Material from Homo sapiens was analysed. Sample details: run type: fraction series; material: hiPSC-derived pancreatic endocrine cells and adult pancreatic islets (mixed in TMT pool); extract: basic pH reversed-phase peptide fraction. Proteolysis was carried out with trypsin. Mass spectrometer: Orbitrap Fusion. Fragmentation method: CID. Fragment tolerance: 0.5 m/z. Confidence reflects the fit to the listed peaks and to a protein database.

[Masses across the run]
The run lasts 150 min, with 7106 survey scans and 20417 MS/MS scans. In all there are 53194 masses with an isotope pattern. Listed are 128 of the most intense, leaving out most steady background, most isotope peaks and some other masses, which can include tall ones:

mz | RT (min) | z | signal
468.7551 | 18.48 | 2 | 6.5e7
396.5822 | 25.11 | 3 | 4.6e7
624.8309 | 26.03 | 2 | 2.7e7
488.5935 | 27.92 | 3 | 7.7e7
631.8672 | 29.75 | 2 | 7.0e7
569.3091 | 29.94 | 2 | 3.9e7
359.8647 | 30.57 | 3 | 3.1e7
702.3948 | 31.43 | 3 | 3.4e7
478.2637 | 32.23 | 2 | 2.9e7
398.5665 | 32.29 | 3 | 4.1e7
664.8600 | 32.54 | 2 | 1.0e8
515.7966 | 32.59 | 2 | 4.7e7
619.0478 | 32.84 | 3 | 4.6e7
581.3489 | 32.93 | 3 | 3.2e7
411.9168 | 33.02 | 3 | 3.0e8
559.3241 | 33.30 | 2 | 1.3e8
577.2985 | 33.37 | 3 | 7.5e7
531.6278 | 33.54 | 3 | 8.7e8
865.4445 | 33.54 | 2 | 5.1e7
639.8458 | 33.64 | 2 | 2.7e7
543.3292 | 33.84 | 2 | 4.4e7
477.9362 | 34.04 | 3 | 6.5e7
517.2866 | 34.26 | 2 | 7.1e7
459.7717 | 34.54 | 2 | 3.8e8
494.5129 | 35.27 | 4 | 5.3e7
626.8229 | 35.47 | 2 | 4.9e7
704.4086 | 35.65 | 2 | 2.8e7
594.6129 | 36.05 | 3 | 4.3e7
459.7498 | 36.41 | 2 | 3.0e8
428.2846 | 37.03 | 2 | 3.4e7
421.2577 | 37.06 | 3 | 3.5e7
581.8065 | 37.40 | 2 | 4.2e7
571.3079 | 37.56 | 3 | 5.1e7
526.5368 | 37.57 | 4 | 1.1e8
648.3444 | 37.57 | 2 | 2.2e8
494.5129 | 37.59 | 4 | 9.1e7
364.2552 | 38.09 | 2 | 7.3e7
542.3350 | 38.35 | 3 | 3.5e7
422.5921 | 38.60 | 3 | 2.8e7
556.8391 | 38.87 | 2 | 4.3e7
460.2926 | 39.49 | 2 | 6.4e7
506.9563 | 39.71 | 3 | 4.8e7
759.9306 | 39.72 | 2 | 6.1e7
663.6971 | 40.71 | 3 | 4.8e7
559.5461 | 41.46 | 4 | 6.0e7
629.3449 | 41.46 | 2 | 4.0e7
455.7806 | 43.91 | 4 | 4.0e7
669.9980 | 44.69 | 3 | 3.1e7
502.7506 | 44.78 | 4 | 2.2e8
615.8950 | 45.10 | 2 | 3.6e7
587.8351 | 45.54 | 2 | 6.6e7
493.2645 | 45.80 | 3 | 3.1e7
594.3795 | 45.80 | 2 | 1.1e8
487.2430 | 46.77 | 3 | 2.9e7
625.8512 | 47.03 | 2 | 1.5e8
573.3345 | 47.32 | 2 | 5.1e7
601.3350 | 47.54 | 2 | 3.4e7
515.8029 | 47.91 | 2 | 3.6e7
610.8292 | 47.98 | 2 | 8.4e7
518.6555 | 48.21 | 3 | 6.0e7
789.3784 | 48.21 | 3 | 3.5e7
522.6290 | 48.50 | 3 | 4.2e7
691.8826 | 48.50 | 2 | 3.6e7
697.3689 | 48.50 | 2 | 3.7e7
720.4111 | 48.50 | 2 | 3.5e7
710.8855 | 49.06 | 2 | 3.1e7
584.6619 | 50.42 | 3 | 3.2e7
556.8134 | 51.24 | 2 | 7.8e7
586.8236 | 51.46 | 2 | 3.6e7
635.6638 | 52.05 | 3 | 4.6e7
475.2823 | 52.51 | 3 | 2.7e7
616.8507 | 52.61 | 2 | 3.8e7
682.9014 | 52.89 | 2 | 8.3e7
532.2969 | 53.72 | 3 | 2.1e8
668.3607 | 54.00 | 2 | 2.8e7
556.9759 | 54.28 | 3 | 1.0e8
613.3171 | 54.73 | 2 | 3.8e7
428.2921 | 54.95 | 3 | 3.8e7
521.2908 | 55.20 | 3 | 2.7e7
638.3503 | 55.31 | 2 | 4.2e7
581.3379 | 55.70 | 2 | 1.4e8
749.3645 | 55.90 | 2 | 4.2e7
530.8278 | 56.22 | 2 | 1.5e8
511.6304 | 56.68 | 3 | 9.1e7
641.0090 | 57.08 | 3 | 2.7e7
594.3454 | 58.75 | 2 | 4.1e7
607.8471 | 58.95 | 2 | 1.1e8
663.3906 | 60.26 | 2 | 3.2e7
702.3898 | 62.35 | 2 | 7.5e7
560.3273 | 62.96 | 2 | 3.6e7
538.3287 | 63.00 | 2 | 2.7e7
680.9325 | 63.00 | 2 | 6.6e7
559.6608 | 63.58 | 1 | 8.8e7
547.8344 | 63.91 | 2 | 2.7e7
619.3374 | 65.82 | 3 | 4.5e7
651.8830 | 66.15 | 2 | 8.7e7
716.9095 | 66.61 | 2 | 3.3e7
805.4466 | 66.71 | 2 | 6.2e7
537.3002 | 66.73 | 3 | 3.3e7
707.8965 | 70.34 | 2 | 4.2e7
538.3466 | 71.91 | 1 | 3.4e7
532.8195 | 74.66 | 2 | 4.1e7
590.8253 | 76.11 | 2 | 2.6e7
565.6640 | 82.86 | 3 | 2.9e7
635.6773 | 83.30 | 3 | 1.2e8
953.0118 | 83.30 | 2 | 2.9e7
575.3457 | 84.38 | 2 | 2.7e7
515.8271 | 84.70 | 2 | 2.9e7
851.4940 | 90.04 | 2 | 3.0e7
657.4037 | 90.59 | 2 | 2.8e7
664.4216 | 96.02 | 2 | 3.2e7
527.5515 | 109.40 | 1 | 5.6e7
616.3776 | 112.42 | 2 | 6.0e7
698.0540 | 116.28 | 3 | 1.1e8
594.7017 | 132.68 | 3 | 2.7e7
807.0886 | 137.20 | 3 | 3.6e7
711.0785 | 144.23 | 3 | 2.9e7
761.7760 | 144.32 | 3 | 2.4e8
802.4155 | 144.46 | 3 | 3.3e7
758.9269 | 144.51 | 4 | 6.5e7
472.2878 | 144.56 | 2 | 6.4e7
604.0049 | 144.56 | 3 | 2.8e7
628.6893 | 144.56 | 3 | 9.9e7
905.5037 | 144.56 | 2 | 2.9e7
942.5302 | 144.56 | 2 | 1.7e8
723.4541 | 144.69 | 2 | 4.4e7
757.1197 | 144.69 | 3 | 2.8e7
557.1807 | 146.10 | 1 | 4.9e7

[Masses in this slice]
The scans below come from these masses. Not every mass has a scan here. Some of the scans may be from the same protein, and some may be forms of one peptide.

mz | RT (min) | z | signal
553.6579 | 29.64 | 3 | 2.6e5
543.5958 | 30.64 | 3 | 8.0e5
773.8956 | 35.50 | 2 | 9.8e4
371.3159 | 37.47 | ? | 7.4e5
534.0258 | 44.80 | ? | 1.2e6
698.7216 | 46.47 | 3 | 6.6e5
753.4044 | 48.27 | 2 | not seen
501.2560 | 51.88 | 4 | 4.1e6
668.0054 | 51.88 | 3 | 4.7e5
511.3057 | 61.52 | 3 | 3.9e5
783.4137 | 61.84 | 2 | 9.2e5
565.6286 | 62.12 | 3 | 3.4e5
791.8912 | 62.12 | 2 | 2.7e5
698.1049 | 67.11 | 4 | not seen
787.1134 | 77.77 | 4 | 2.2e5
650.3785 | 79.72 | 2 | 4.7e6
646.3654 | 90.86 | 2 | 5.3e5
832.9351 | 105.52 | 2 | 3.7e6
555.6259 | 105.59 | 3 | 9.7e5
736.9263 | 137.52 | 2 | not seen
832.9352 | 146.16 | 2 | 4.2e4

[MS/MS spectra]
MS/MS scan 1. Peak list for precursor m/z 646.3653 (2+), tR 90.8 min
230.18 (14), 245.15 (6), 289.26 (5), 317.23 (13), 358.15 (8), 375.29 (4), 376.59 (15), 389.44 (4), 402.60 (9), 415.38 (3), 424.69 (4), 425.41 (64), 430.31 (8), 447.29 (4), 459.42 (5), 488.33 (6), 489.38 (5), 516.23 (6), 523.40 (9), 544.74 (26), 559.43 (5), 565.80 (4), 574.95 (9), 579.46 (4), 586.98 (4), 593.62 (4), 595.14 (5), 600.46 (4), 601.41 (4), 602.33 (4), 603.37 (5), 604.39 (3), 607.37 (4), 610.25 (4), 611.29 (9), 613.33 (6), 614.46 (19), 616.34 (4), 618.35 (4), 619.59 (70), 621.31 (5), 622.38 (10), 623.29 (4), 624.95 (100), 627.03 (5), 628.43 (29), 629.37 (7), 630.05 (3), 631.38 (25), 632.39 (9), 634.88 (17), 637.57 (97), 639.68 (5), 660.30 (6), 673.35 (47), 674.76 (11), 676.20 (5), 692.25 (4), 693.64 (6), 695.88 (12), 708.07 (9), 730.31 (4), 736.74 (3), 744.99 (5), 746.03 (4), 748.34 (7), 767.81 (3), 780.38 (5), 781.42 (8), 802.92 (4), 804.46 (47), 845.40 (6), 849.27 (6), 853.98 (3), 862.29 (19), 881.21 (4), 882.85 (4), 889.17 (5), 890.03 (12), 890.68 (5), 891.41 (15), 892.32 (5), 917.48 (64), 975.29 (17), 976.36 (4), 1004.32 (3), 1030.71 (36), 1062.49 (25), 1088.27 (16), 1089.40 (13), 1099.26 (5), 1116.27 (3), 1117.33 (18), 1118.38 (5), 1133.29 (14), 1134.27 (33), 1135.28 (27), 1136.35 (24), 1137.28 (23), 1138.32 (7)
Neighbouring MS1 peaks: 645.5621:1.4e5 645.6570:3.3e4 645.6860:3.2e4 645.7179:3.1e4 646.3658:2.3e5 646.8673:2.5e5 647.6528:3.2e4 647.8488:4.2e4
Peak annotations: y3 +LSR = 375.29, y5 +ML = 619.59, y6 +E = 748.34, y7 +N = 862.29, y8 +I = 975.29, b1 +[TMT6plex]-S = 317.23, b2 +I = 430.31, b4 +NE = 673.35, b5 +M = 804.46, b6 +L = 917.48, b7 +L = 1030.71, y3-17 = 358.15, y5-18 = 601.41, y5-17 = 602.33, y6-18 = 730.31, y7-17 = 845.40, a1 = 289.26, a3 = 516.23, p-18(2+) = 637.57, y8 isotope = 976.36
Possible peptides:
* [TMT6plex]-SINEMLLSR	0.99
Source protein: Probable E3 ubiquitin-protein ligase HECTD4 (HECTD4, Q9Y4D8)

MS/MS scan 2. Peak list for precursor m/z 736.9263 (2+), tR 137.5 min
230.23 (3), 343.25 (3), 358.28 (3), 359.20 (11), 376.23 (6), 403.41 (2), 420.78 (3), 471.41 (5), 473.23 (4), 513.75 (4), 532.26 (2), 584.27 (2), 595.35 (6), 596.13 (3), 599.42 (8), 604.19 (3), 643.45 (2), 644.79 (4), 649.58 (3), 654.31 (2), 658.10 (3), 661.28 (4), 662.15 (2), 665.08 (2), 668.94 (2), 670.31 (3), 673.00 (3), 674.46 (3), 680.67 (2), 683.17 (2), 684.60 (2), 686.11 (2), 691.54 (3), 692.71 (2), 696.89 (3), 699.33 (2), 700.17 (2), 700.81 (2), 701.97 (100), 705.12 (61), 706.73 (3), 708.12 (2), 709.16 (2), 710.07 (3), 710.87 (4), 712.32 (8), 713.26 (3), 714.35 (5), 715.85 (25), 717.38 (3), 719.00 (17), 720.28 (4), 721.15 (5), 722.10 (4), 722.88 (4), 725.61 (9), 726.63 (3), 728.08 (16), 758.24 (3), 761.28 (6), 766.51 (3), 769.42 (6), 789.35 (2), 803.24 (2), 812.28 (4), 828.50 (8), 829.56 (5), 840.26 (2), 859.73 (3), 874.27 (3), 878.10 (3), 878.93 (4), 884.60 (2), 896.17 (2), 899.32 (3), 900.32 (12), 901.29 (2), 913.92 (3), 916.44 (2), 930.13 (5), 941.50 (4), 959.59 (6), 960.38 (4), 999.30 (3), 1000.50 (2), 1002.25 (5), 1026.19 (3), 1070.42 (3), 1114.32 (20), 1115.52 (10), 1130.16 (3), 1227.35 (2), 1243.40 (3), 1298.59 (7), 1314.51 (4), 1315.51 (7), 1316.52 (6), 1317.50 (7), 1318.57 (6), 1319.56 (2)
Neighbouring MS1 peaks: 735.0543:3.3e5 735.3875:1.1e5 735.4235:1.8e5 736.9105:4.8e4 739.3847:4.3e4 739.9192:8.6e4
Peak annotations: y3 +IAR = 359.20, y7 = 761.28, y10 +LQL = 1115.52, b4 = 599.42, b5 +L = 712.32, b6 +G = 769.42, b7 +M = 900.32, b9 +VD = 1114.32, b11 +IA = 1298.59, p-18(2+) = 728.08, b5 isotope = 713.26, b7 isotope = 901.29
Possible peptides:
* [TMT6plex]-GALQLGMVDIAR	0.99
Source protein: Probable E3 ubiquitin-protein ligase HECTD4 (HECTD4, Q9Y4D8)

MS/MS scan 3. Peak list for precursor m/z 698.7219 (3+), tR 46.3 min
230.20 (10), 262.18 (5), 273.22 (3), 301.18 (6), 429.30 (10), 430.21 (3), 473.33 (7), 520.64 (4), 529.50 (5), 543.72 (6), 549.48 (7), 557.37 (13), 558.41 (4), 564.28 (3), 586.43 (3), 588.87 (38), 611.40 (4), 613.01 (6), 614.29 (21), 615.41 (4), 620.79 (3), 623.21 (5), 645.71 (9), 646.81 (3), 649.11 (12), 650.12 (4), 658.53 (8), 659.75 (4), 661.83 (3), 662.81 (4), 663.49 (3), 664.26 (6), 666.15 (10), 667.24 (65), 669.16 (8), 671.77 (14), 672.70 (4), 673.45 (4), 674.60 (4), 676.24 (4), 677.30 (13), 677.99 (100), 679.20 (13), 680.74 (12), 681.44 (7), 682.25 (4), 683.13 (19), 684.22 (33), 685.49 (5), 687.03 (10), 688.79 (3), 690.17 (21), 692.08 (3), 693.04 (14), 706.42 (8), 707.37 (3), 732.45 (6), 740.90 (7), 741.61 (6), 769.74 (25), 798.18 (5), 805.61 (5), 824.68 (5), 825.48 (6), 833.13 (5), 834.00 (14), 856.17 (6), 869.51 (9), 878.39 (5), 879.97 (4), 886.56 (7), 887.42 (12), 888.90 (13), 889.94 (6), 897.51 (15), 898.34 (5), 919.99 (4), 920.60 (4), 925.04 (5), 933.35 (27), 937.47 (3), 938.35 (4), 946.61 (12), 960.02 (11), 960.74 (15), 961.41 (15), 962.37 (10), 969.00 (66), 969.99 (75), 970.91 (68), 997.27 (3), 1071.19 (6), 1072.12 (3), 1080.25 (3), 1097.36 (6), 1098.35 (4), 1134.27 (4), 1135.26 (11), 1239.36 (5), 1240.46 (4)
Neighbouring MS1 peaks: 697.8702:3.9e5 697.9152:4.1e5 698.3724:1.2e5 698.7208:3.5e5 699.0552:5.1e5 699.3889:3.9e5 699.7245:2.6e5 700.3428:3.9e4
Peak annotations: y5 = 683.13, y9(2+) = 649.11, y11(2+) +PS = 740.90, y12(2+) +G = 769.74, y14(2+) +QQ = 897.51, b1 +[TMT6plex]-A = 301.18, b2 +Q = 429.30, b3 +Q = 557.37, b4 +G = 614.29, b7 +PSA = 869.51, b10(2+) +QGK[TMT6plex] = 706.42, b12(2+) +PT = 805.61, b13(2+) +Y = 887.42, b14(2+) +F = 960.74, a1 = 273.22, b2 isotope = 430.21, b3 isotope = 558.41, b4 isotope = 615.41
Possible peptides:
* [TMT6plex]-AQQGPSAQGK[TMT6plex]PTYFR	0.99
Source protein: Protein lin-28 homolog A (LIN28A, Q9H9Z2)

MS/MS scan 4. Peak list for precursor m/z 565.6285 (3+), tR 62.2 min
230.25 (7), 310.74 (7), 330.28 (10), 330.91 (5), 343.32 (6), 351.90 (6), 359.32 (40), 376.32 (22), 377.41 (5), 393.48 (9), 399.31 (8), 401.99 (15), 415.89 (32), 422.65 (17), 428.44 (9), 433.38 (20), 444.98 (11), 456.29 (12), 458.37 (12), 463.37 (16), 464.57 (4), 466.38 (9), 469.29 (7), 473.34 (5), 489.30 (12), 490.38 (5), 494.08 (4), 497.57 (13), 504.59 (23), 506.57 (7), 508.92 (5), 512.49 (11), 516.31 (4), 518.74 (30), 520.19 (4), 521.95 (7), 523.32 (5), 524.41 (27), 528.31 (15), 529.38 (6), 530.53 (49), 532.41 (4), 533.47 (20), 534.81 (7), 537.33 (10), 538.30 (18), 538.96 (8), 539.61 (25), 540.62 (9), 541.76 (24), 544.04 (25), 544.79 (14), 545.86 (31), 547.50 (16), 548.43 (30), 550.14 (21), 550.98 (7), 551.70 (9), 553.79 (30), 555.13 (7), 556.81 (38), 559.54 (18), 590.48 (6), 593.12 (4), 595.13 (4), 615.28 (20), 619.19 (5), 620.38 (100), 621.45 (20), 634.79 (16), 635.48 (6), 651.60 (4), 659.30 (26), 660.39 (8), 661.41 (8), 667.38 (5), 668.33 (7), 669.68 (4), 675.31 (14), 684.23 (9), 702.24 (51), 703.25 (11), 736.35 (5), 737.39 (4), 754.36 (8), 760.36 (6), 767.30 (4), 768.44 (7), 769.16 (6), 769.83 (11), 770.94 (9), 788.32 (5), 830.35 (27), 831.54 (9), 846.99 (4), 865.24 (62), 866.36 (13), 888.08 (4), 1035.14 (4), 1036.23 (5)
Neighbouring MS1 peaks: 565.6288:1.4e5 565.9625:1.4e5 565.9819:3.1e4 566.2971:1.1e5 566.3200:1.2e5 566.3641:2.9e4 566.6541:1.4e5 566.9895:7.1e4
Peak annotations: y4 = 528.31, y5 +S = 615.28, y6 +S = 702.24, y7 +Y = 865.24, y7(2+) = 433.38, y9(2+) +PL = 538.30, b3 +[TMT6plex]-YLN = 620.38, b5 +PL = 830.35, b5(2+) = 415.89, b6(2+) +Y = 497.57, y9(3+) or b4(2+) = 359.32, y4 isotope = 529.38, b3 isotope = 621.45, y6 isotope = 703.25, b5 isotope = 831.54, y7 isotope = 866.36
Possible peptides:
* [TMT6plex]-YLNPLYSSESHR	0.99
Source protein: Phosphatidylinositol-3,5-bisphosphate 3-phosphatase MTMR6 (MTMR6, Q9Y217)

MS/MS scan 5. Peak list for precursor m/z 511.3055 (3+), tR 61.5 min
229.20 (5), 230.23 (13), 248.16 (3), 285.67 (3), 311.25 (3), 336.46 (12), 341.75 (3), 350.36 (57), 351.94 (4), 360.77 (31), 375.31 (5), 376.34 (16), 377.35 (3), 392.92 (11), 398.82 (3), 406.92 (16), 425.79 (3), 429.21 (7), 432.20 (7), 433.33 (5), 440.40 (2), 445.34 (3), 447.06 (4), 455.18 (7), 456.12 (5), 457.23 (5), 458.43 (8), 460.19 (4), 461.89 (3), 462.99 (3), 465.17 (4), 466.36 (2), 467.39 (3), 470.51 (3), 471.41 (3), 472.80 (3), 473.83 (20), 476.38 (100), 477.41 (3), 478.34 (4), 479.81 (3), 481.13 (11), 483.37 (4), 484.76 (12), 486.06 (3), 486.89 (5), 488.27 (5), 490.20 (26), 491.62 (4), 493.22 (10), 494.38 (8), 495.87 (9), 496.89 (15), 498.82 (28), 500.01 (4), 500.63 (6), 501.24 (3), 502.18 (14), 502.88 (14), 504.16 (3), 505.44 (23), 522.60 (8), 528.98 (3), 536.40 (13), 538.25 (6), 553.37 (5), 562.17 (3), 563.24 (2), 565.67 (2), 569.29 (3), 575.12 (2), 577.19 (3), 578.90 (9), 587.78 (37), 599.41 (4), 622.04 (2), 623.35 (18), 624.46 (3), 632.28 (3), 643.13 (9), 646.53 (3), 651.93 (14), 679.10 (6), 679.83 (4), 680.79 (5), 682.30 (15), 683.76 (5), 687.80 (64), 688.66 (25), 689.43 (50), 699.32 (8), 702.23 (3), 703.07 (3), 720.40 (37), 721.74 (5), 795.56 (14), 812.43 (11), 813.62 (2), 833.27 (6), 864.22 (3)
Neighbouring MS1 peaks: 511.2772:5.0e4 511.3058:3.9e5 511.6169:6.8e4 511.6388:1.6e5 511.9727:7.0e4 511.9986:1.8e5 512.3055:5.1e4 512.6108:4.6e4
Peak annotations: y1 +K[TMT6plex] = 376.34, y2 +C[Carbamidomethyl] = 536.40, y3 +S = 623.35, y4 +P = 720.40, y4(2+) = 360.77, b4(2+) = 350.36, b5 +I = 812.43, b5(2+) = 406.92, b7(2+) +PS = 498.82, b8(2+) +C[Carbamidomethyl] = 578.90, p-18(3+) = 505.44, y1 isotope = 377.35, y3 isotope = 624.46, b5 isotope = 813.62
Possible peptides:
* [TMT6plex]-ARIEIPSC[Carbamidomethyl]K[TMT6plex]	0.99
Source protein: Structural maintenance of chromosomes flexible hinge domain-containing protein 1 (SMCHD1, A6NHR9)

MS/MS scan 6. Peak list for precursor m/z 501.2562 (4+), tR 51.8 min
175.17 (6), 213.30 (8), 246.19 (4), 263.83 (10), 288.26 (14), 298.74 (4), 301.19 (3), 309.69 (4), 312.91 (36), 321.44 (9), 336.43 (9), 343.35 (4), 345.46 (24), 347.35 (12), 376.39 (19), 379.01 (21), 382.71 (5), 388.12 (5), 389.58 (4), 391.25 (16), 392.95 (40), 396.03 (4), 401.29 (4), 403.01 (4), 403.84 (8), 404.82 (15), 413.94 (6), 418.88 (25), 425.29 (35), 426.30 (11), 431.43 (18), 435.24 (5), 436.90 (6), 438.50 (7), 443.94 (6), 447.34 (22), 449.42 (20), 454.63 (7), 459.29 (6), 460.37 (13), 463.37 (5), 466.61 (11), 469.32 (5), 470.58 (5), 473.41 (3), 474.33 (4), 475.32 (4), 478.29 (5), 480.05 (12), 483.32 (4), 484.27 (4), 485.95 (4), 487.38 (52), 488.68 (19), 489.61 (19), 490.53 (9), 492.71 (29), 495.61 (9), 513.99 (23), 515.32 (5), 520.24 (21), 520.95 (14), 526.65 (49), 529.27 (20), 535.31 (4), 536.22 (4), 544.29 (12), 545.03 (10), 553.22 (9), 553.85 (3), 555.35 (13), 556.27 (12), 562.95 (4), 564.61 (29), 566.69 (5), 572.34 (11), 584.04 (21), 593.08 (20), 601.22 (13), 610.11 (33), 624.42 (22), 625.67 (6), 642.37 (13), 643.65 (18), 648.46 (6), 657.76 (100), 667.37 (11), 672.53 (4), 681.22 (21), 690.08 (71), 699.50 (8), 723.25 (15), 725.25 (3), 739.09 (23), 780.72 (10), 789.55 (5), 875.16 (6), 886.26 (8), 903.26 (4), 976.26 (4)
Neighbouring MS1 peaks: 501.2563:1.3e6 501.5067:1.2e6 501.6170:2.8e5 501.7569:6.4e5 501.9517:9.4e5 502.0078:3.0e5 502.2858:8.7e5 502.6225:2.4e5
Peak annotations: y1 +R = 175.17, y2 +I = 288.26, y3 +H = 425.29, y4 +T = 526.65, y4(2+) = 263.83, y5(2+) +Y = 345.46, y7(2+) +GE = 438.50, y8(2+) +T = 488.68, y9(2+) +E = 553.22, y10(2+) +L = 610.11, y11(2+) +C[Carbamidomethyl] = 690.08, b1 +[TMT6plex]-A = 301.19, b3 +SV = 487.38, b4 +H = 624.42, b4(2+) = 312.91, b5(2+) +C[Carbamidomethyl] = 392.95, b6(2+) +L = 449.42, b7(2+) +E = 513.99, b8(2+) +T = 564.61, b9(2+) +G = 593.08, b10(2+) +E = 657.76, b11(2+) +Y = 739.09, b12(2+) +T = 789.55, b3-18 = 469.32, b9-18(2+) = 584.04, a3 = 459.29, y3 isotope = 426.30
Possible peptides:
* [TMT6plex]-ASVHC[Carbamidomethyl]LETGEYTHIR	0.99
Source protein: THO complex subunit 2 (THOC2, Q8NI27)

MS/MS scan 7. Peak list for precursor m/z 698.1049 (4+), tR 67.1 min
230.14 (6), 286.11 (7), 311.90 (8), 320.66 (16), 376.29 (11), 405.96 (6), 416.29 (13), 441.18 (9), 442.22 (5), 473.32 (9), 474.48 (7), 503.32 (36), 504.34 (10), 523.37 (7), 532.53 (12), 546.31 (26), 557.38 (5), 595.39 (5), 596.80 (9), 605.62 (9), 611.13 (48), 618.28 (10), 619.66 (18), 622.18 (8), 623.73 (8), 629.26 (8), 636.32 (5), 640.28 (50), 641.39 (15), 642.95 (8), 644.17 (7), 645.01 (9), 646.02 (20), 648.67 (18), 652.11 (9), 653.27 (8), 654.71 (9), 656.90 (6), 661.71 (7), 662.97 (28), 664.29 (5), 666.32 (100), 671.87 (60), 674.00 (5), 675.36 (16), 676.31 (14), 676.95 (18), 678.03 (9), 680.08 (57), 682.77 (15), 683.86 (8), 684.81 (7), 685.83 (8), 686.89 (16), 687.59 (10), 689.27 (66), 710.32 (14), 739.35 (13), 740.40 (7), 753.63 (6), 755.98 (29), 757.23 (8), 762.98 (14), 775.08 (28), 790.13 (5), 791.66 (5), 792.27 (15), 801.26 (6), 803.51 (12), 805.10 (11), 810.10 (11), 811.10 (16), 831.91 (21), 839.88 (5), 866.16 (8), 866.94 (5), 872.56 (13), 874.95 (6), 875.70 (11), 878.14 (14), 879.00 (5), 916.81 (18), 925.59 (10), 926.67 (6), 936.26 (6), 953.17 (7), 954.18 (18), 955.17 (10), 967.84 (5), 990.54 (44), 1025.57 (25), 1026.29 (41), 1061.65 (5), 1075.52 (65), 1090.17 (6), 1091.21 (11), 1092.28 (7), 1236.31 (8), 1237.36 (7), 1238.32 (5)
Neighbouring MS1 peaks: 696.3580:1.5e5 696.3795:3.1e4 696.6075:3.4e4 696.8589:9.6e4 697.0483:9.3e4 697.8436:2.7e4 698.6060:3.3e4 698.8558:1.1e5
Peak annotations: y4 = 416.29, y5 +S = 503.32, y6 +H = 640.28, y6(2+) = 320.66, y7 +V = 739.35, y14(2+) = 685.83, y17(3+) +EK[TMT6plex]E = 662.97, b3 +[TMT6plex]-C[Carbamidomethyl]VE = 618.28, b6(2+) +WEK[TMT6plex] = 646.02, b7(2+) +E = 710.32, b8(2+) +E = 775.08, b9(2+) +G = 803.51, b10(2+) +G = 831.91, b11(2+) +S = 875.70, b13(2+) +TE = 990.54, b14(2+) +A = 1026.29, b15(2+) +V = 1075.52, b17(3+) or y8-18 = 792.27, y5 isotope = 504.34, y6 isotope = 641.39, y7 isotope = 740.40
Possible peptides:
* [TMT6plex]-C[Carbamidomethyl]VEWEK[TMT6plex]EEGGSTEAVHSGLAR	0.99
Source protein: Probable E3 ubiquitin-protein ligase HECTD4 (HECTD4, Q9Y4D8)

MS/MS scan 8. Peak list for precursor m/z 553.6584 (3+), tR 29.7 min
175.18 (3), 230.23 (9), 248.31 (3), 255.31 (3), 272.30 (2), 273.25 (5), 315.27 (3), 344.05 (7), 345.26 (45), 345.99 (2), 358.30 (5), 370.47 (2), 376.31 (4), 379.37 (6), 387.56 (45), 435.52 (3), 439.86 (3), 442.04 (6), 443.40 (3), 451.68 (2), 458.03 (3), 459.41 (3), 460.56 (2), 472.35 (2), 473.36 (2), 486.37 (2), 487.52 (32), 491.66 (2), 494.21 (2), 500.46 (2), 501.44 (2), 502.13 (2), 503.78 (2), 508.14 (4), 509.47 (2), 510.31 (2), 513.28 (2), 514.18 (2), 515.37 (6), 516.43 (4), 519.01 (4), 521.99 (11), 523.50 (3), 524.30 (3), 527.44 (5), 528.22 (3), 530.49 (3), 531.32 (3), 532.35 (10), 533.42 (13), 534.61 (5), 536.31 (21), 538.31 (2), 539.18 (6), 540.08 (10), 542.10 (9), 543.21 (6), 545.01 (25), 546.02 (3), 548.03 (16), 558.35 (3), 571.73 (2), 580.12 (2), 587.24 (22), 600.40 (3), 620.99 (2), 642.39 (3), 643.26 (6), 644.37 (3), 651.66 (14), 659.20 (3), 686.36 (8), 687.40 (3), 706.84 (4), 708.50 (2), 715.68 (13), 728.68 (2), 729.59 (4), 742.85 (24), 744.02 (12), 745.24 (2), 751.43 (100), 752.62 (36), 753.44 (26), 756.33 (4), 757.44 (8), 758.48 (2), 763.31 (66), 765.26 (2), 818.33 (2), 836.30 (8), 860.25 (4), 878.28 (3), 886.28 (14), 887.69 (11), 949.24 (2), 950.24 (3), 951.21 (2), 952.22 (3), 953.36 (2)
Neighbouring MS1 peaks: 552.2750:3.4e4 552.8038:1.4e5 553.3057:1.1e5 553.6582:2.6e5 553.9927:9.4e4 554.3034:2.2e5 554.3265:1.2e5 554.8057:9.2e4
Peak annotations: y1 +R = 175.18, y2 +K[TMT6plex] = 532.35, y4(2+) +LQ = 387.56, y6(2+) +AE = 487.52, y8(2+) +AQ = 587.24, y9(2+) +E = 651.66, b1 +[TMT6plex]-Q = 358.30, b3 +EA = 558.35, b4 +Q = 686.36, b5 +A = 757.44, b9(2+) = 742.85, y2-17 = 515.37, p-18(3+) = 548.03, b4 isotope = 687.40, b5 isotope = 758.48
Possible peptides:
* [TMT6plex]-QEAQAELQK[TMT6plex]R	0.99
Source protein: Protein diaphanous homolog 2 (DIAPH2, O60879)

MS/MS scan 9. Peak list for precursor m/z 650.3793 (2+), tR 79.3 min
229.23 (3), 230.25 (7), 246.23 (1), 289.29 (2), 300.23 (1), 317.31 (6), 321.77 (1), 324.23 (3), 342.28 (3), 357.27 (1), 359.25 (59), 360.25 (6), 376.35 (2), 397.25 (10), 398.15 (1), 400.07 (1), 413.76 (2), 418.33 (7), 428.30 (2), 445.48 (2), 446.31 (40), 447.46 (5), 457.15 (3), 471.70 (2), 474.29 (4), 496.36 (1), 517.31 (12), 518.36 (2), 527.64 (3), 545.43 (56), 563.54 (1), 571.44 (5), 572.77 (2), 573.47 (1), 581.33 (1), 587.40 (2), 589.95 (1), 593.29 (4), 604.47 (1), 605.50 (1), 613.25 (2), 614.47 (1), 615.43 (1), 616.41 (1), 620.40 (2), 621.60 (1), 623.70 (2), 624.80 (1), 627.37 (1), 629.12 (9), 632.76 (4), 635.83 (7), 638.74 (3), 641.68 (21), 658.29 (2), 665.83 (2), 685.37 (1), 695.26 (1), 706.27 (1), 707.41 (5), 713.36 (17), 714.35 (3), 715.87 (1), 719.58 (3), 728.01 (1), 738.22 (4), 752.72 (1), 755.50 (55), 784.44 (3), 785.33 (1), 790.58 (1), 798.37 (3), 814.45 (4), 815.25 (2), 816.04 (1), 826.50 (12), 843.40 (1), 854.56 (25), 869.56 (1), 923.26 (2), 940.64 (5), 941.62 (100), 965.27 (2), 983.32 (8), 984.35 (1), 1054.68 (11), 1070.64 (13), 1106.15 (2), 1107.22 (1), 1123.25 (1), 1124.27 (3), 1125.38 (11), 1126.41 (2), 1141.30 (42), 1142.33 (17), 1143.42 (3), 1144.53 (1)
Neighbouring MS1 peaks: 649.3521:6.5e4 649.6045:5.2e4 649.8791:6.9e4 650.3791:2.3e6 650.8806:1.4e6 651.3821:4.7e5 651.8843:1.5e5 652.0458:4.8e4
Peak annotations: y3 +LAR = 359.25, y4 +D = 474.29, y7 +PAI = 755.50, y8 +V = 854.56, b1 +[TMT6plex]-S = 317.31, b2 +E = 446.31, b3 +V = 545.43, b5 +PA = 713.36, b6 +I = 826.50, b7 +D = 941.62, b8 +L = 1054.68, y2-17 = 229.23, y3-17 = 342.28, b2-18 = 428.30, a2 = 418.33, a3 = 517.31, p-18(2+) = 641.68, y3 isotope = 360.25, b2 isotope = 447.46, b5 isotope = 714.35
Possible peptides:
* [TMT6plex]-SEVPAIDLAR	0.99
Source protein: Isoform Alpha of Pancreatic secretory granule membrane major glycoprotein GP2 (GP2, P55259-3) (or a close relative)

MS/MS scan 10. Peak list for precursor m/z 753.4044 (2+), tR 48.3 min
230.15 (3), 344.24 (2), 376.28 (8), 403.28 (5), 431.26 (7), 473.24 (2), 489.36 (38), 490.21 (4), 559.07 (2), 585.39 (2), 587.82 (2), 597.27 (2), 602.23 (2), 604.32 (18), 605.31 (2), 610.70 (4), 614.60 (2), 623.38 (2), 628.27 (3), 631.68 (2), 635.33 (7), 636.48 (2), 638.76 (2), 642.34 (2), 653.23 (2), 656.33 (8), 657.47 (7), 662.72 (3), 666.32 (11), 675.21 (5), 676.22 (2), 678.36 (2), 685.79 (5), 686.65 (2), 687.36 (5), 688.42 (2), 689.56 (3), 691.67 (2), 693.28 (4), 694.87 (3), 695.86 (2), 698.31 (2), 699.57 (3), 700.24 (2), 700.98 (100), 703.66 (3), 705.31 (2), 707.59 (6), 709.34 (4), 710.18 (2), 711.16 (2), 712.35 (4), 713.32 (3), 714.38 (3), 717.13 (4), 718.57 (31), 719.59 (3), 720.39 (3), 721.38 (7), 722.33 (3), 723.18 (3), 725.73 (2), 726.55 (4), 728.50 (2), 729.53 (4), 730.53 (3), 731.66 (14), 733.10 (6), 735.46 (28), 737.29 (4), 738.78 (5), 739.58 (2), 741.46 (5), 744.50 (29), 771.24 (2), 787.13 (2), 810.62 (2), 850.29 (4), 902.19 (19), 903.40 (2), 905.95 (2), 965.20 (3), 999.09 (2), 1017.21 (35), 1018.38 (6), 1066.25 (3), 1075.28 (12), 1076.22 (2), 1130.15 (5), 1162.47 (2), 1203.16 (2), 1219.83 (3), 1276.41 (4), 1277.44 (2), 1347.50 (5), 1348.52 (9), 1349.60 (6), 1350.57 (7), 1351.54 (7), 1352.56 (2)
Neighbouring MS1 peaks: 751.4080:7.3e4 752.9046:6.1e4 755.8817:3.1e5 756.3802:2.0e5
Peak annotations: y1 +K[TMT6plex] = 376.28, y2 +I = 489.36, y3 +D = 604.32, b3 +[TMT6plex]-GGS = 431.26, b5 +PQ = 656.33, b7 +MD = 902.19, b8 +D = 1017.21, a3 = 403.28, a5 = 628.27, p-18(2+) = 744.50, y2 isotope = 490.21, y3 isotope = 605.31, b8 isotope = 1018.38
Possible peptides:
* [TMT6plex]-GGSPQMDDIK[TMT6plex]	0.99
Source protein: Translation initiation factor eIF2B subunit epsilon (EIF2B5, Q13144)

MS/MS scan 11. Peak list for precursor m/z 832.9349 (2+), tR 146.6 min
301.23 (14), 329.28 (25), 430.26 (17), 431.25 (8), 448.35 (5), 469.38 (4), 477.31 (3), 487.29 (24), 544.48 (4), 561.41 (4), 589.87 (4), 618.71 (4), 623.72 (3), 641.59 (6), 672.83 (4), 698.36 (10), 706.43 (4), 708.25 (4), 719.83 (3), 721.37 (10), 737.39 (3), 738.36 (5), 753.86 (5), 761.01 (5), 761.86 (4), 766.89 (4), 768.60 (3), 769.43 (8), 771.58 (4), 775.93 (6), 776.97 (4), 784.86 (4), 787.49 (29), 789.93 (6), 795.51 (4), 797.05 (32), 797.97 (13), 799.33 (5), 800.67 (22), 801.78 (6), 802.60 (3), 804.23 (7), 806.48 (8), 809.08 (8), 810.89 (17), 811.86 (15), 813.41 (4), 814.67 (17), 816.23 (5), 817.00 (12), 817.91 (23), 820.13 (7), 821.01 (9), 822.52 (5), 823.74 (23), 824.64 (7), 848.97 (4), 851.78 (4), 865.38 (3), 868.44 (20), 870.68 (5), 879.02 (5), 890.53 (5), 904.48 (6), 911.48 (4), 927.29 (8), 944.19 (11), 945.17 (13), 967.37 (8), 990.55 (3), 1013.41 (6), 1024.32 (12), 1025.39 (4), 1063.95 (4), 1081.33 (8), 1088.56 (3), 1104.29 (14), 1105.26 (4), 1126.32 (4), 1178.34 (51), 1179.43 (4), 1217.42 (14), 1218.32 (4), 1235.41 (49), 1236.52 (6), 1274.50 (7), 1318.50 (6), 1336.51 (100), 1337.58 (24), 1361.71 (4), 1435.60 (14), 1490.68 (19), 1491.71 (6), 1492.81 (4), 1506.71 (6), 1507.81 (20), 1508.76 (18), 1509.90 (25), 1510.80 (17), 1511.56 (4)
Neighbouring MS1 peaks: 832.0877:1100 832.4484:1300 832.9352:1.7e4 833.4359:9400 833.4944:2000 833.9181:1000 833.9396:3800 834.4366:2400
Peak annotations: y6 = 721.37, y7 +F = 868.44, y8 +V = 967.37, y9 +G = 1024.32, y10 +G = 1081.33, y11 +P = 1178.34, y12 +G = 1235.41, y13 +T = 1336.51, b1 +[TMT6plex]-V = 329.28, b2 +T = 430.26, b3 +G = 487.29, b6 +PGG = 698.36, b7 +V = 797.05, b8 +F = 944.19, b9 +C[Carbamidomethyl] = 1104.29, b11 +IG = 1274.50, b12 +S = 1361.71, b13 +E = 1490.68, y13-18 = 1318.50, a1 = 301.23, b10 or y12-18 = 1217.42, p-18(2+) = 823.74, b7 isotope = 797.97, y9 isotope = 1025.39, b9 isotope = 1105.26, y11 isotope = 1179.43, y12 isotope = 1236.52, y13 isotope = 1337.58, b13 isotope = 1491.71
Possible peptides:
* [TMT6plex]-VTGPGGVFC[Carbamidomethyl]IGSER	0.99
Source protein: Protein lin-28 homolog A (LIN28A, Q9H9Z2)

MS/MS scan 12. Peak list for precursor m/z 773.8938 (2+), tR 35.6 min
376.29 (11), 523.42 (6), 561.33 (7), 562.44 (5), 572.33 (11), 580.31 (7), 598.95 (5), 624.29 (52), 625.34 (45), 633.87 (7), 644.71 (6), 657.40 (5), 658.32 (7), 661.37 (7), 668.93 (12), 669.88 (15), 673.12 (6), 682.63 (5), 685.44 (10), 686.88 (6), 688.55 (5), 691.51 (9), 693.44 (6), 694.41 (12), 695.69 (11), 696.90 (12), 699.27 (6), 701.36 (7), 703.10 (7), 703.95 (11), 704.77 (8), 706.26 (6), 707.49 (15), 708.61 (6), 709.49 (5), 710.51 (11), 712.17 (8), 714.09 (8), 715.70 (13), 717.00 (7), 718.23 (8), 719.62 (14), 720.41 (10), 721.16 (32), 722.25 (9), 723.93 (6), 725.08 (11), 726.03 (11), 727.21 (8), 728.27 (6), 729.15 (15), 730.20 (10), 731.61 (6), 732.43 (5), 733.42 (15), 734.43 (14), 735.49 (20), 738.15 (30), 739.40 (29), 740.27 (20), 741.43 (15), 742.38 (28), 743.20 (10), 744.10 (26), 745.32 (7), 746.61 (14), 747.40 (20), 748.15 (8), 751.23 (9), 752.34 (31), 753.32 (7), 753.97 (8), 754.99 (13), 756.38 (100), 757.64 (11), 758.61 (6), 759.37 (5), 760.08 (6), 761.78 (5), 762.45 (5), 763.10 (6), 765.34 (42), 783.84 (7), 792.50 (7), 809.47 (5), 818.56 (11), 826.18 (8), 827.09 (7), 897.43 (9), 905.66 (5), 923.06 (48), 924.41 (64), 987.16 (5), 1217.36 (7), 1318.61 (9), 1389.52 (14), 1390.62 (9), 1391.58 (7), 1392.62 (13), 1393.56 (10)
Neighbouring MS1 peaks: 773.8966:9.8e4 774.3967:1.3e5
Peak annotations: y1 +K[TMT6plex] = 376.29, y2 +F = 523.42, y3 +T = 624.29, y4 +N[Deamidated] = 739.40, y5 +S = 826.18, b3 +[TMT6plex]-TTE = 561.33, b4 +C[Carbamidomethyl] = 721.16, b6 +SN[Deamidated] = 923.06, b4-18 = 703.10, b4 isotope = 722.25
Possible peptides:
* [TMT6plex]-TTEC[Carbamidomethyl]SN[Deamidated]TFK[TMT6plex]	0.55
* something else	0.45
Source protein: WD40 repeat-containing protein SMU1 (SMU1, Q2TAY7), if the peptide is right

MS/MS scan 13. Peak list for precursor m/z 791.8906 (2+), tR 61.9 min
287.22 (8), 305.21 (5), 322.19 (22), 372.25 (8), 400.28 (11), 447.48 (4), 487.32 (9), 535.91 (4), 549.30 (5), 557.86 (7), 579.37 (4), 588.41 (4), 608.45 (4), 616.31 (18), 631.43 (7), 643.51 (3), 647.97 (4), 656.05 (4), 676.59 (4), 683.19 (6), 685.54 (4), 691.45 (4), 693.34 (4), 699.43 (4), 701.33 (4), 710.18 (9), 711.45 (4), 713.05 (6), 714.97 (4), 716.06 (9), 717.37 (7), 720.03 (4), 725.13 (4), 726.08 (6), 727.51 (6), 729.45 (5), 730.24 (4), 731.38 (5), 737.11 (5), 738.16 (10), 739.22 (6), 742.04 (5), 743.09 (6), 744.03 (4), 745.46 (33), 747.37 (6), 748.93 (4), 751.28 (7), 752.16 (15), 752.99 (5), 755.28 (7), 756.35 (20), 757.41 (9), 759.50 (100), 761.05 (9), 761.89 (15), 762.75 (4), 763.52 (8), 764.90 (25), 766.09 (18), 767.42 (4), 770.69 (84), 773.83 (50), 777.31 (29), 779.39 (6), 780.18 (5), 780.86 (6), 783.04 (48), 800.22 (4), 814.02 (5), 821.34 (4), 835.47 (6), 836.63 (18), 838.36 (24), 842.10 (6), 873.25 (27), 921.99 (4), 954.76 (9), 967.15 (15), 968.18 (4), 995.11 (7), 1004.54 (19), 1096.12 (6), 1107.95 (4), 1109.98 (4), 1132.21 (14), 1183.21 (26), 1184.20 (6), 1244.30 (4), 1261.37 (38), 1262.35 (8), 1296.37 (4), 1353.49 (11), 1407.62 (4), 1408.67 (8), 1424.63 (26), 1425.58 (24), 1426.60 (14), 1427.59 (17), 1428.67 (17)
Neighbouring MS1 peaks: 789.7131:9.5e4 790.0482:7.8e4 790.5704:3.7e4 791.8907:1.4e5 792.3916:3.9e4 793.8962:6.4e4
Peak annotations: y2 +FR = 322.19, y4 +QE = 579.37, y5 +M = 710.18, y6 +Q = 838.36, y7 +E = 967.15, y9 +SQ[Deamidated] = 1183.21, y10 +I = 1296.37, b1 +[TMT6plex]-G = 287.22, b2 +I = 400.28, b3 +S = 487.32, b4 +Q[Deamidated] = 616.31, b5 +E = 745.46, b6 +Q = 873.25, b7 +M = 1004.54, b8 +Q = 1132.21, b9 +E = 1261.37, b10 +F = 1408.67, y6-17 = 821.34, a2 = 372.25, p-18(2+) = 783.04, y7 isotope = 968.18, y9 isotope = 1184.20, b9 isotope = 1262.35
Possible peptides:
* [TMT6plex]-GISQ[Deamidated]EQMQEFR	0.99
Source protein: Alpha-actinin-4 (ACTN4, O43707)

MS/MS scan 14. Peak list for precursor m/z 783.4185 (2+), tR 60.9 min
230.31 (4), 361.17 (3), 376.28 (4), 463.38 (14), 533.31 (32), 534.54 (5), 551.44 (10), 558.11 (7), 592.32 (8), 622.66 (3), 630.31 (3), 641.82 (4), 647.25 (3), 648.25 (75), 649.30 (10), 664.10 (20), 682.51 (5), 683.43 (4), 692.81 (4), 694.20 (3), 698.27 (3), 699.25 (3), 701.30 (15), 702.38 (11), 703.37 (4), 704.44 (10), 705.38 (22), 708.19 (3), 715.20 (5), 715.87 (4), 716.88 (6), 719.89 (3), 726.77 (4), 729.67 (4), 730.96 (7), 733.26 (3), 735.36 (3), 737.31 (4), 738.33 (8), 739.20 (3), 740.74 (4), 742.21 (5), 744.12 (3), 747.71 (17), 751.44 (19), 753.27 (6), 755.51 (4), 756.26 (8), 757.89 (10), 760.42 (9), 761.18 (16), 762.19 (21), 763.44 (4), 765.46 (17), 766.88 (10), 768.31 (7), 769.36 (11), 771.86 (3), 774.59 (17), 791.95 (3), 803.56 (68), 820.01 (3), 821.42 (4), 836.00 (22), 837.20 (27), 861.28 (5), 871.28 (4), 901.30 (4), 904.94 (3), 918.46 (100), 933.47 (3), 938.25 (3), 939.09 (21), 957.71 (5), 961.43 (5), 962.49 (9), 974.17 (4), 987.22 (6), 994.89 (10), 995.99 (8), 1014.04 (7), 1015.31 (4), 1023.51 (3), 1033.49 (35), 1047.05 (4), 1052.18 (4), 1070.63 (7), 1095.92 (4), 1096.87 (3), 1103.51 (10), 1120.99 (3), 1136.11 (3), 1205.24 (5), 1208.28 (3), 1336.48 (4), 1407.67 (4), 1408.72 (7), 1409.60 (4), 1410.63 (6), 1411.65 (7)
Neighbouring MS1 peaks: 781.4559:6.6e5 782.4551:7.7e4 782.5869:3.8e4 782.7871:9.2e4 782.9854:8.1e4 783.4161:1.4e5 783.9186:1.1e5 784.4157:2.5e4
Peak annotations: y1 +K[TMT6plex] = 376.28, y2 +S = 463.38, y3 +E = 592.32, y4 +I = 705.38, y6 +NV = 918.46, y7 +N[Deamidated] = 1033.49, b1 +[TMT6plex]-M = 361.17, b3 +GD = 533.31, b4 +N[Deamidated] = 648.25, b5 +N = 762.19, b6 +V = 861.28, b8 +IE = 1103.51, b4-18 = 630.31, p-18(2+) = 774.59, b4 isotope = 649.30
Possible peptides:
* [TMT6plex]-MGDN[Deamidated]NVIESK[TMT6plex]	0.98
Source protein: Dynactin subunit 6 (DCTN6, O00399)

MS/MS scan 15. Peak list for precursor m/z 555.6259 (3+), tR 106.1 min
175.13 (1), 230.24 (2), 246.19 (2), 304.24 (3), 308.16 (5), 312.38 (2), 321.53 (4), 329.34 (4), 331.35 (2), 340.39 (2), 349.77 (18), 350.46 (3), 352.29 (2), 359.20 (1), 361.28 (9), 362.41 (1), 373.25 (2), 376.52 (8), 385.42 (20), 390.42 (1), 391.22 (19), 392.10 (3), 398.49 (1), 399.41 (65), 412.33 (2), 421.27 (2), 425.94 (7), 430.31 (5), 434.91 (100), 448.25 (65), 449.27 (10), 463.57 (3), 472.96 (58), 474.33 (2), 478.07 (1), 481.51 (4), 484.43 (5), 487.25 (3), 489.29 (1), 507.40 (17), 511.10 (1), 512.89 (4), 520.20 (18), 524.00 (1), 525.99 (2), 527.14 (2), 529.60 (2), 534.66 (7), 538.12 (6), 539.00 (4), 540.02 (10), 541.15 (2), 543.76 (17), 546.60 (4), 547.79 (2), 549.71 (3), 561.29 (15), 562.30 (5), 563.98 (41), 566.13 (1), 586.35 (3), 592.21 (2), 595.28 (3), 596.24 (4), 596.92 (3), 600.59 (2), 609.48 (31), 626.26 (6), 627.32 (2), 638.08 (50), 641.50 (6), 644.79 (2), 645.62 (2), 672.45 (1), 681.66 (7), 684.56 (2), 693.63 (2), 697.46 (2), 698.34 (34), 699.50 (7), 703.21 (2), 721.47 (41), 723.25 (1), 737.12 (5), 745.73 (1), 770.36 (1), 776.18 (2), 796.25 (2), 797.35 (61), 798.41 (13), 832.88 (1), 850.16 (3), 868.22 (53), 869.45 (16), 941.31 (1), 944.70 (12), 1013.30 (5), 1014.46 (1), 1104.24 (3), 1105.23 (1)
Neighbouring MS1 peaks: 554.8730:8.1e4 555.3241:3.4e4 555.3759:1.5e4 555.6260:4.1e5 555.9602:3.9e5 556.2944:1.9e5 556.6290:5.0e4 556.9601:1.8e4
Same neutral mass as scan 11, at another charge, but 40 min earlier. The peaks in common include that scan's b1, b3, b6, b7, y6 and y7.
Peak annotations: y2 +ER = 304.24, y3 +S = 391.22, y4 +G = 448.25, y5 +I = 561.29, y6 +C[Carbamidomethyl] = 721.47, y6(2+) = 361.28, y7 +F = 868.22, y7(2+) = 434.91, y8(2+) +V = 484.43, y9(2+) +G = 512.89, b1 +[TMT6plex]-V = 329.34, b3 +TG = 487.25, b5 +PG = 641.50, b6 +G = 698.34, b6(2+) = 349.77, b7 +V = 797.35, b7(2+) = 399.41, b8 +F = 944.70, b8(2+) = 472.96, b10(2+) +C[Carbamidomethyl]I = 609.48, b11(2+) +G = 638.08, y3-18 = 373.25, b2-18 = 412.33, b9-18(2+) = 543.76, y3 isotope = 392.10, y4 isotope = 449.27, y5 isotope = 562.30, b6 isotope = 699.50, b7 isotope = 798.41
Possible peptides:
* [TMT6plex]-VTGPGGVFC[Carbamidomethyl]IGSER	0.99
Source protein: Protein lin-28 homolog A (LIN28A, Q9H9Z2)

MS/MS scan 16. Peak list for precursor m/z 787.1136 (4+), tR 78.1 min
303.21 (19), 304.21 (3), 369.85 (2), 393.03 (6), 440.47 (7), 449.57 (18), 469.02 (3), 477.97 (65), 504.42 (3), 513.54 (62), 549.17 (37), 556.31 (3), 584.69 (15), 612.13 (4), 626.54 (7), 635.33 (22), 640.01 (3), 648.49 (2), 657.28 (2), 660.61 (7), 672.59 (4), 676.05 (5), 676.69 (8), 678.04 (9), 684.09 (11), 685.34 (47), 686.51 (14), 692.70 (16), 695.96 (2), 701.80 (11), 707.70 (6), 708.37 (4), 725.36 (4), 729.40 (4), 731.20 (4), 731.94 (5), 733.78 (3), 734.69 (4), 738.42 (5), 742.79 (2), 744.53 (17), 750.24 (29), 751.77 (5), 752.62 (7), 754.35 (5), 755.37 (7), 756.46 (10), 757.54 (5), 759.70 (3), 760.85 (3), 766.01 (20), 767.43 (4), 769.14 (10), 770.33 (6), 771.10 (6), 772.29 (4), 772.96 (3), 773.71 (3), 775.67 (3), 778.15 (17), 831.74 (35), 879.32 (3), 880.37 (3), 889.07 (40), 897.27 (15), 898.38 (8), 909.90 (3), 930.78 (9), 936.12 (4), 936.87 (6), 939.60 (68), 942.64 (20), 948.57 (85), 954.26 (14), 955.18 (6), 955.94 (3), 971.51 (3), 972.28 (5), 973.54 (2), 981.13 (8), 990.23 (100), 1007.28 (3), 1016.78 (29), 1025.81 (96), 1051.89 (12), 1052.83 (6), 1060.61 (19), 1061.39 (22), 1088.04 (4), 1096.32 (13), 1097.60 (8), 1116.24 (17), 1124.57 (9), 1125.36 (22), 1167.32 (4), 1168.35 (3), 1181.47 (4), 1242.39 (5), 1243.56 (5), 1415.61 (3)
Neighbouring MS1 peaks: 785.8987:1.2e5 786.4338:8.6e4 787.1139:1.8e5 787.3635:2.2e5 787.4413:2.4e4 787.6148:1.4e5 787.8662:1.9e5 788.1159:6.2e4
Peak annotations: y2 +QR = 303.21, y11(2+) = 692.70, y13(2+) +YN = 831.74, y14(2+) +D = 889.07, y15(2+) +T = 939.60, y16(2+) +T = 990.23, y17(2+) +A = 1025.81, y18(2+) +A = 1061.39, y20(2+) +GA = 1125.36, y21(2+) +L = 1181.47, b2 +[TMT6plex]-YY = 556.31, b3 +E = 685.34, b5 +VL = 897.27, b6(2+) +G = 477.97, b7(2+) +A = 513.54, b23(3+) = 948.57, a3 = 657.28, a4 = 756.46, y19(2+) or b8 = 1096.32, b3 isotope = 686.51, b5 isotope = 898.38
Possible peptides:
* [TMT6plex]-YYEVLGAAATTDYNN[Deamidated]NHEGREEDQR	0.60
* [TMT6plex]-YYEVLGAAATTDYN[Deamidated]NNHEGREEDQR	0.20
* [TMT6plex]-YYEVLGAAATTDYNNN[Deamidated]HEGREEDQR	0.15
Source protein: Large proline-rich protein BAG6 (BAG6, P46379)

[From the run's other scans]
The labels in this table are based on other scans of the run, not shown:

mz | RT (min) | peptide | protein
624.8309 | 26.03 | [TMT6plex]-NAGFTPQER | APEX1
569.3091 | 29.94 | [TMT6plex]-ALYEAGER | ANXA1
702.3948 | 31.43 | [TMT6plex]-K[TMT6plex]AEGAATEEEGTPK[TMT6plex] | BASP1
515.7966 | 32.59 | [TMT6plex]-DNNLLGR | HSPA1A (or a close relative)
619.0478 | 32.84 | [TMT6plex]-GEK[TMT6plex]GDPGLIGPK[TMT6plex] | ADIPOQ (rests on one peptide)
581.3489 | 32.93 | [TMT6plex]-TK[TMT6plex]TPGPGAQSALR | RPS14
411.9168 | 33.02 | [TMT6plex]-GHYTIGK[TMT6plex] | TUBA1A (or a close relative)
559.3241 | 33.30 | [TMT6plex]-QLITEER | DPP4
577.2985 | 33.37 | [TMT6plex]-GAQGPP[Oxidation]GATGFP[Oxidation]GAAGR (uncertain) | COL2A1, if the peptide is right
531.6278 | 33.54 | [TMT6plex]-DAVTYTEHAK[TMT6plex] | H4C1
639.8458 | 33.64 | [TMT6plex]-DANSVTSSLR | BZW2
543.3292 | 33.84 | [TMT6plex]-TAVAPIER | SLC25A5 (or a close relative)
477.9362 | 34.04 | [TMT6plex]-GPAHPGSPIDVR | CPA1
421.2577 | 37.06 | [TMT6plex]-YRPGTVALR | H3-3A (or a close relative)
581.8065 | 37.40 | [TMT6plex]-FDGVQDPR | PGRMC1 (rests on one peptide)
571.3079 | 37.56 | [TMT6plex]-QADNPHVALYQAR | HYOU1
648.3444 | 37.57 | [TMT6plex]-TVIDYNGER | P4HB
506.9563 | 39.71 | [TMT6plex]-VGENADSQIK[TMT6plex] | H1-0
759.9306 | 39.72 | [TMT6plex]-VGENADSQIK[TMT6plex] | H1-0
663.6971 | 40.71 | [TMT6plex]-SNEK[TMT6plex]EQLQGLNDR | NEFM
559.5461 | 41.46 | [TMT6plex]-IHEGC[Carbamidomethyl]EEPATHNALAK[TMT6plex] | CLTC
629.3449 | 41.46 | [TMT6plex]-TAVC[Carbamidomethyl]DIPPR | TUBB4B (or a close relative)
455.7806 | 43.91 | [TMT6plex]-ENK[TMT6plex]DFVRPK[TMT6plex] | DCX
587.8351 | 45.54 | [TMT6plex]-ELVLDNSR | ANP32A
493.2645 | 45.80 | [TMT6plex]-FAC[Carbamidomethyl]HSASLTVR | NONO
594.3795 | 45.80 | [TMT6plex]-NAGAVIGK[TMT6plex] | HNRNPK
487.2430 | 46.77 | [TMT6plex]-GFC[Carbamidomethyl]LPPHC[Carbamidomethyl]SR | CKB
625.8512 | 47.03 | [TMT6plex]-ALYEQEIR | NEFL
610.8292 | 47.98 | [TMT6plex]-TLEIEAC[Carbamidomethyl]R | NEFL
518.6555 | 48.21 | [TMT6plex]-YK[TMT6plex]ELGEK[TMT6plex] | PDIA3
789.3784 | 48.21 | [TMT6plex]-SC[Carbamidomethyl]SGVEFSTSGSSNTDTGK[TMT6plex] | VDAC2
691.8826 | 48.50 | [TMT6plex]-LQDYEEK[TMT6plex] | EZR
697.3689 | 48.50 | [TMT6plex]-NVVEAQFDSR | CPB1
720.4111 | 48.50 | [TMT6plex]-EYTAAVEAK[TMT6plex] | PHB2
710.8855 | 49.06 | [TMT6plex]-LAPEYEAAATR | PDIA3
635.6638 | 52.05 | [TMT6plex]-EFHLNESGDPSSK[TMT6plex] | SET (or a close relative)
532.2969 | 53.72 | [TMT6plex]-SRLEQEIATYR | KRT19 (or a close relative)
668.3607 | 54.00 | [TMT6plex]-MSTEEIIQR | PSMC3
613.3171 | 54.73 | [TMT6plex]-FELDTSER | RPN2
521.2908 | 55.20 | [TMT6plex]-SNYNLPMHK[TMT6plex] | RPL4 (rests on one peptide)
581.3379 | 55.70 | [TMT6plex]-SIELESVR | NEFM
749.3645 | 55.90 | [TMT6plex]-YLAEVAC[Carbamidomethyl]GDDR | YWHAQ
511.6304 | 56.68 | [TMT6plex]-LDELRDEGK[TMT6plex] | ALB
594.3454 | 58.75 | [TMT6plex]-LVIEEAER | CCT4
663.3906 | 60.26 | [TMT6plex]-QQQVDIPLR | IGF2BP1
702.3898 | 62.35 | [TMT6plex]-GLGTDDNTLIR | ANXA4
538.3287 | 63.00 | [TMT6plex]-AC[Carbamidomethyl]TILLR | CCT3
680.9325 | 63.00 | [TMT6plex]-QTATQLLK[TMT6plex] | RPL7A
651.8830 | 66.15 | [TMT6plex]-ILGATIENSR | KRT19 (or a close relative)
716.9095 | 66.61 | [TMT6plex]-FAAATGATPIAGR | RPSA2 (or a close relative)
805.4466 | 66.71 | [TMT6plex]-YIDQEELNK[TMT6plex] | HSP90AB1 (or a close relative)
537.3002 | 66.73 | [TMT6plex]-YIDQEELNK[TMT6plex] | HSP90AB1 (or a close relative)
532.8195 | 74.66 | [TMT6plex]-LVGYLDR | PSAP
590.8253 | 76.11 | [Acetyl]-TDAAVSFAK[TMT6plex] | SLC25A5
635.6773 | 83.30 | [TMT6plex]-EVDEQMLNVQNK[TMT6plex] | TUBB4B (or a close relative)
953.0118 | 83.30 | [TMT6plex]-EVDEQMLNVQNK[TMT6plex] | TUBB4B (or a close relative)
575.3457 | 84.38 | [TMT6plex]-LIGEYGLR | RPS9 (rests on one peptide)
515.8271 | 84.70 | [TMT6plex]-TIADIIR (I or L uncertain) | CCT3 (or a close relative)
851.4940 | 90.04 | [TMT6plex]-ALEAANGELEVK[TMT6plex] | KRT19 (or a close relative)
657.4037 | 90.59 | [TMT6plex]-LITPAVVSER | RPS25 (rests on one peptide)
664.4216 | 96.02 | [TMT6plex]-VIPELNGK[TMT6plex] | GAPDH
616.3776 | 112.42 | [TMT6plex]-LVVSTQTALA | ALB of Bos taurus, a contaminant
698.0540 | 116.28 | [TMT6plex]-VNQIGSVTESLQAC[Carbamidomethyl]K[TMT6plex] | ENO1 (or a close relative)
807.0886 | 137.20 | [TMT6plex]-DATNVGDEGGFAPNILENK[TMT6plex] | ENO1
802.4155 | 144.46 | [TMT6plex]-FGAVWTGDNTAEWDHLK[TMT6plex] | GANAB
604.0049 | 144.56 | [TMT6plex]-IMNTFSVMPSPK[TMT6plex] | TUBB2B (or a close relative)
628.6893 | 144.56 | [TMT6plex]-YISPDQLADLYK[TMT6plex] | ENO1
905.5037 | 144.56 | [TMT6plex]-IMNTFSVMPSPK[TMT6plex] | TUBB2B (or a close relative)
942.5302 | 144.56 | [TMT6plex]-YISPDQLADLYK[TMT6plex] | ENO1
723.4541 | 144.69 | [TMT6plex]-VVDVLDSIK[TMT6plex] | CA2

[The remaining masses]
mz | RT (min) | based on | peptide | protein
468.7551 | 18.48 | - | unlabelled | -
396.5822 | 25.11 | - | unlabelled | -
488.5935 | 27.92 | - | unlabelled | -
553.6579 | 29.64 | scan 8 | [TMT6plex]-QEAQAELQK[TMT6plex]R | DIAPH2
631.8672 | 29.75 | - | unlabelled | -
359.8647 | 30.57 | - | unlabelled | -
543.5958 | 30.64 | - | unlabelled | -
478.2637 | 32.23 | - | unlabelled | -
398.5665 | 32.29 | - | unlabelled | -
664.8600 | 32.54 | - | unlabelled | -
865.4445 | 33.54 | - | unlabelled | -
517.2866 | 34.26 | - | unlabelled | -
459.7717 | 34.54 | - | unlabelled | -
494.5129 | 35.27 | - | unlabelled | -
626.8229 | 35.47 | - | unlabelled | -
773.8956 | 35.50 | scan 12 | [TMT6plex]-TTEC[Carbamidomethyl]SN[Deamidated]TFK[TMT6plex] (uncertain) | SMU1, if the peptide is right
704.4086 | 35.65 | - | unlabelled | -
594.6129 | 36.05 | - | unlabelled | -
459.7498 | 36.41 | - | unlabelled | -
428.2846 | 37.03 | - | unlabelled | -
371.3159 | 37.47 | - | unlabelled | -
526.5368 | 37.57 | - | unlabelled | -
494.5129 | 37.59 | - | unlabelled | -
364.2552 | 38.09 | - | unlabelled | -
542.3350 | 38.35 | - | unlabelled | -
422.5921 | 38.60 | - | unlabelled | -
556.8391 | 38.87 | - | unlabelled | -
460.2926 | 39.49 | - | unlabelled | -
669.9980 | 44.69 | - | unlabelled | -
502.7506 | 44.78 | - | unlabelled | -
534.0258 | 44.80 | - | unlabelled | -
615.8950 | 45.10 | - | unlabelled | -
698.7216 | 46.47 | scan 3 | [TMT6plex]-AQQGPSAQGK[TMT6plex]PTYFR | LIN28A
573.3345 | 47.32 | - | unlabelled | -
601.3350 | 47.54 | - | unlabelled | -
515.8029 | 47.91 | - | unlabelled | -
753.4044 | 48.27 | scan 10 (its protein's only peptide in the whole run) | [TMT6plex]-GGSPQMDDIK[TMT6plex] | EIF2B5 (rests on one peptide)
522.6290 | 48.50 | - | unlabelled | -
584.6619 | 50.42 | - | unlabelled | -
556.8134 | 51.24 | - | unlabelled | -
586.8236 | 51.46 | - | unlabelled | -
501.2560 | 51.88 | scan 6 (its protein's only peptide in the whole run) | [TMT6plex]-ASVHC[Carbamidomethyl]LETGEYTHIR | THOC2 (rests on one peptide)
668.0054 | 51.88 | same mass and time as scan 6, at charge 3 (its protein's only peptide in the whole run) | [TMT6plex]-ASVHC[Carbamidomethyl]LETGEYTHIR | THOC2 (rests on one peptide)
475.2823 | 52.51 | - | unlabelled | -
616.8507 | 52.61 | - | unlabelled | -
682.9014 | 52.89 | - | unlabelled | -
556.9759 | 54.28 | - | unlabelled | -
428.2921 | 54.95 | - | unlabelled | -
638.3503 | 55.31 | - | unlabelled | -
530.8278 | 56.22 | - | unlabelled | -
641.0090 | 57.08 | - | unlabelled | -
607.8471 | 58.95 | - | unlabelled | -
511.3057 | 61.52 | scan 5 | [TMT6plex]-ARIEIPSC[Carbamidomethyl]K[TMT6plex] | SMCHD1
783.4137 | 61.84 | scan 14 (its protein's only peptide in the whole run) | [TMT6plex]-MGDN[Deamidated]NVIESK[TMT6plex] | DCTN6 (rests on one peptide)
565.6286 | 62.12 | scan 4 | [TMT6plex]-YLNPLYSSESHR | MTMR6
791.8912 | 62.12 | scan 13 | [TMT6plex]-GISQ[Deamidated]EQMQEFR | ACTN4
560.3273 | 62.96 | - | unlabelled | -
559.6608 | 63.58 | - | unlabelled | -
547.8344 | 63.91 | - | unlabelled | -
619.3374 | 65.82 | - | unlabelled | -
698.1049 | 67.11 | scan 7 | [TMT6plex]-C[Carbamidomethyl]VEWEK[TMT6plex]EEGGSTEAVHSGLAR | HECTD4
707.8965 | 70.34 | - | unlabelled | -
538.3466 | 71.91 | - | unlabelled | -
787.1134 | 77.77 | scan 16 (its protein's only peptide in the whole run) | [TMT6plex]-YYEVLGAAATTDYNN[Deamidated]NHEGREEDQR (site uncertain) | BAG6 (rests on one peptide)
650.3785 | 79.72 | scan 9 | [TMT6plex]-SEVPAIDLAR | GP2 (or a close relative)
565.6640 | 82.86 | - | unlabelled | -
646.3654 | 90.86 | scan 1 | [TMT6plex]-SINEMLLSR | HECTD4
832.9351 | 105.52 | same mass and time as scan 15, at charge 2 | [TMT6plex]-VTGPGGVFC[Carbamidomethyl]IGSER | LIN28A
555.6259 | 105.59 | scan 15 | [TMT6plex]-VTGPGGVFC[Carbamidomethyl]IGSER | LIN28A
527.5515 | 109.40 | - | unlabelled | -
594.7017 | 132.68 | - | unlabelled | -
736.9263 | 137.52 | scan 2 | [TMT6plex]-GALQLGMVDIAR | HECTD4
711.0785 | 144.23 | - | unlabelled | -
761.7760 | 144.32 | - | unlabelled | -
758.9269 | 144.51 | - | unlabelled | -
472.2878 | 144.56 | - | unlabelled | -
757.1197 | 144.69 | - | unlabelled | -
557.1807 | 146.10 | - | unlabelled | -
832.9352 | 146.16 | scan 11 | [TMT6plex]-VTGPGGVFC[Carbamidomethyl]IGSER | LIN28A

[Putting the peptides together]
- Scans 1, 2 and 7: 3 peptides of Probable E3 ubiquitin-protein ligase HECTD4 (HECTD4, Q9Y4D8). These scans cover residues 78-86, 1334-1354 and 2284-2295 of its 3996 residues.
- Scans 3, 11 and 15: 2 peptides of Protein lin-28 homolog A (LIN28A, Q9H9Z2). These scans cover residues 109-122 and 178-192 of its 209 residues.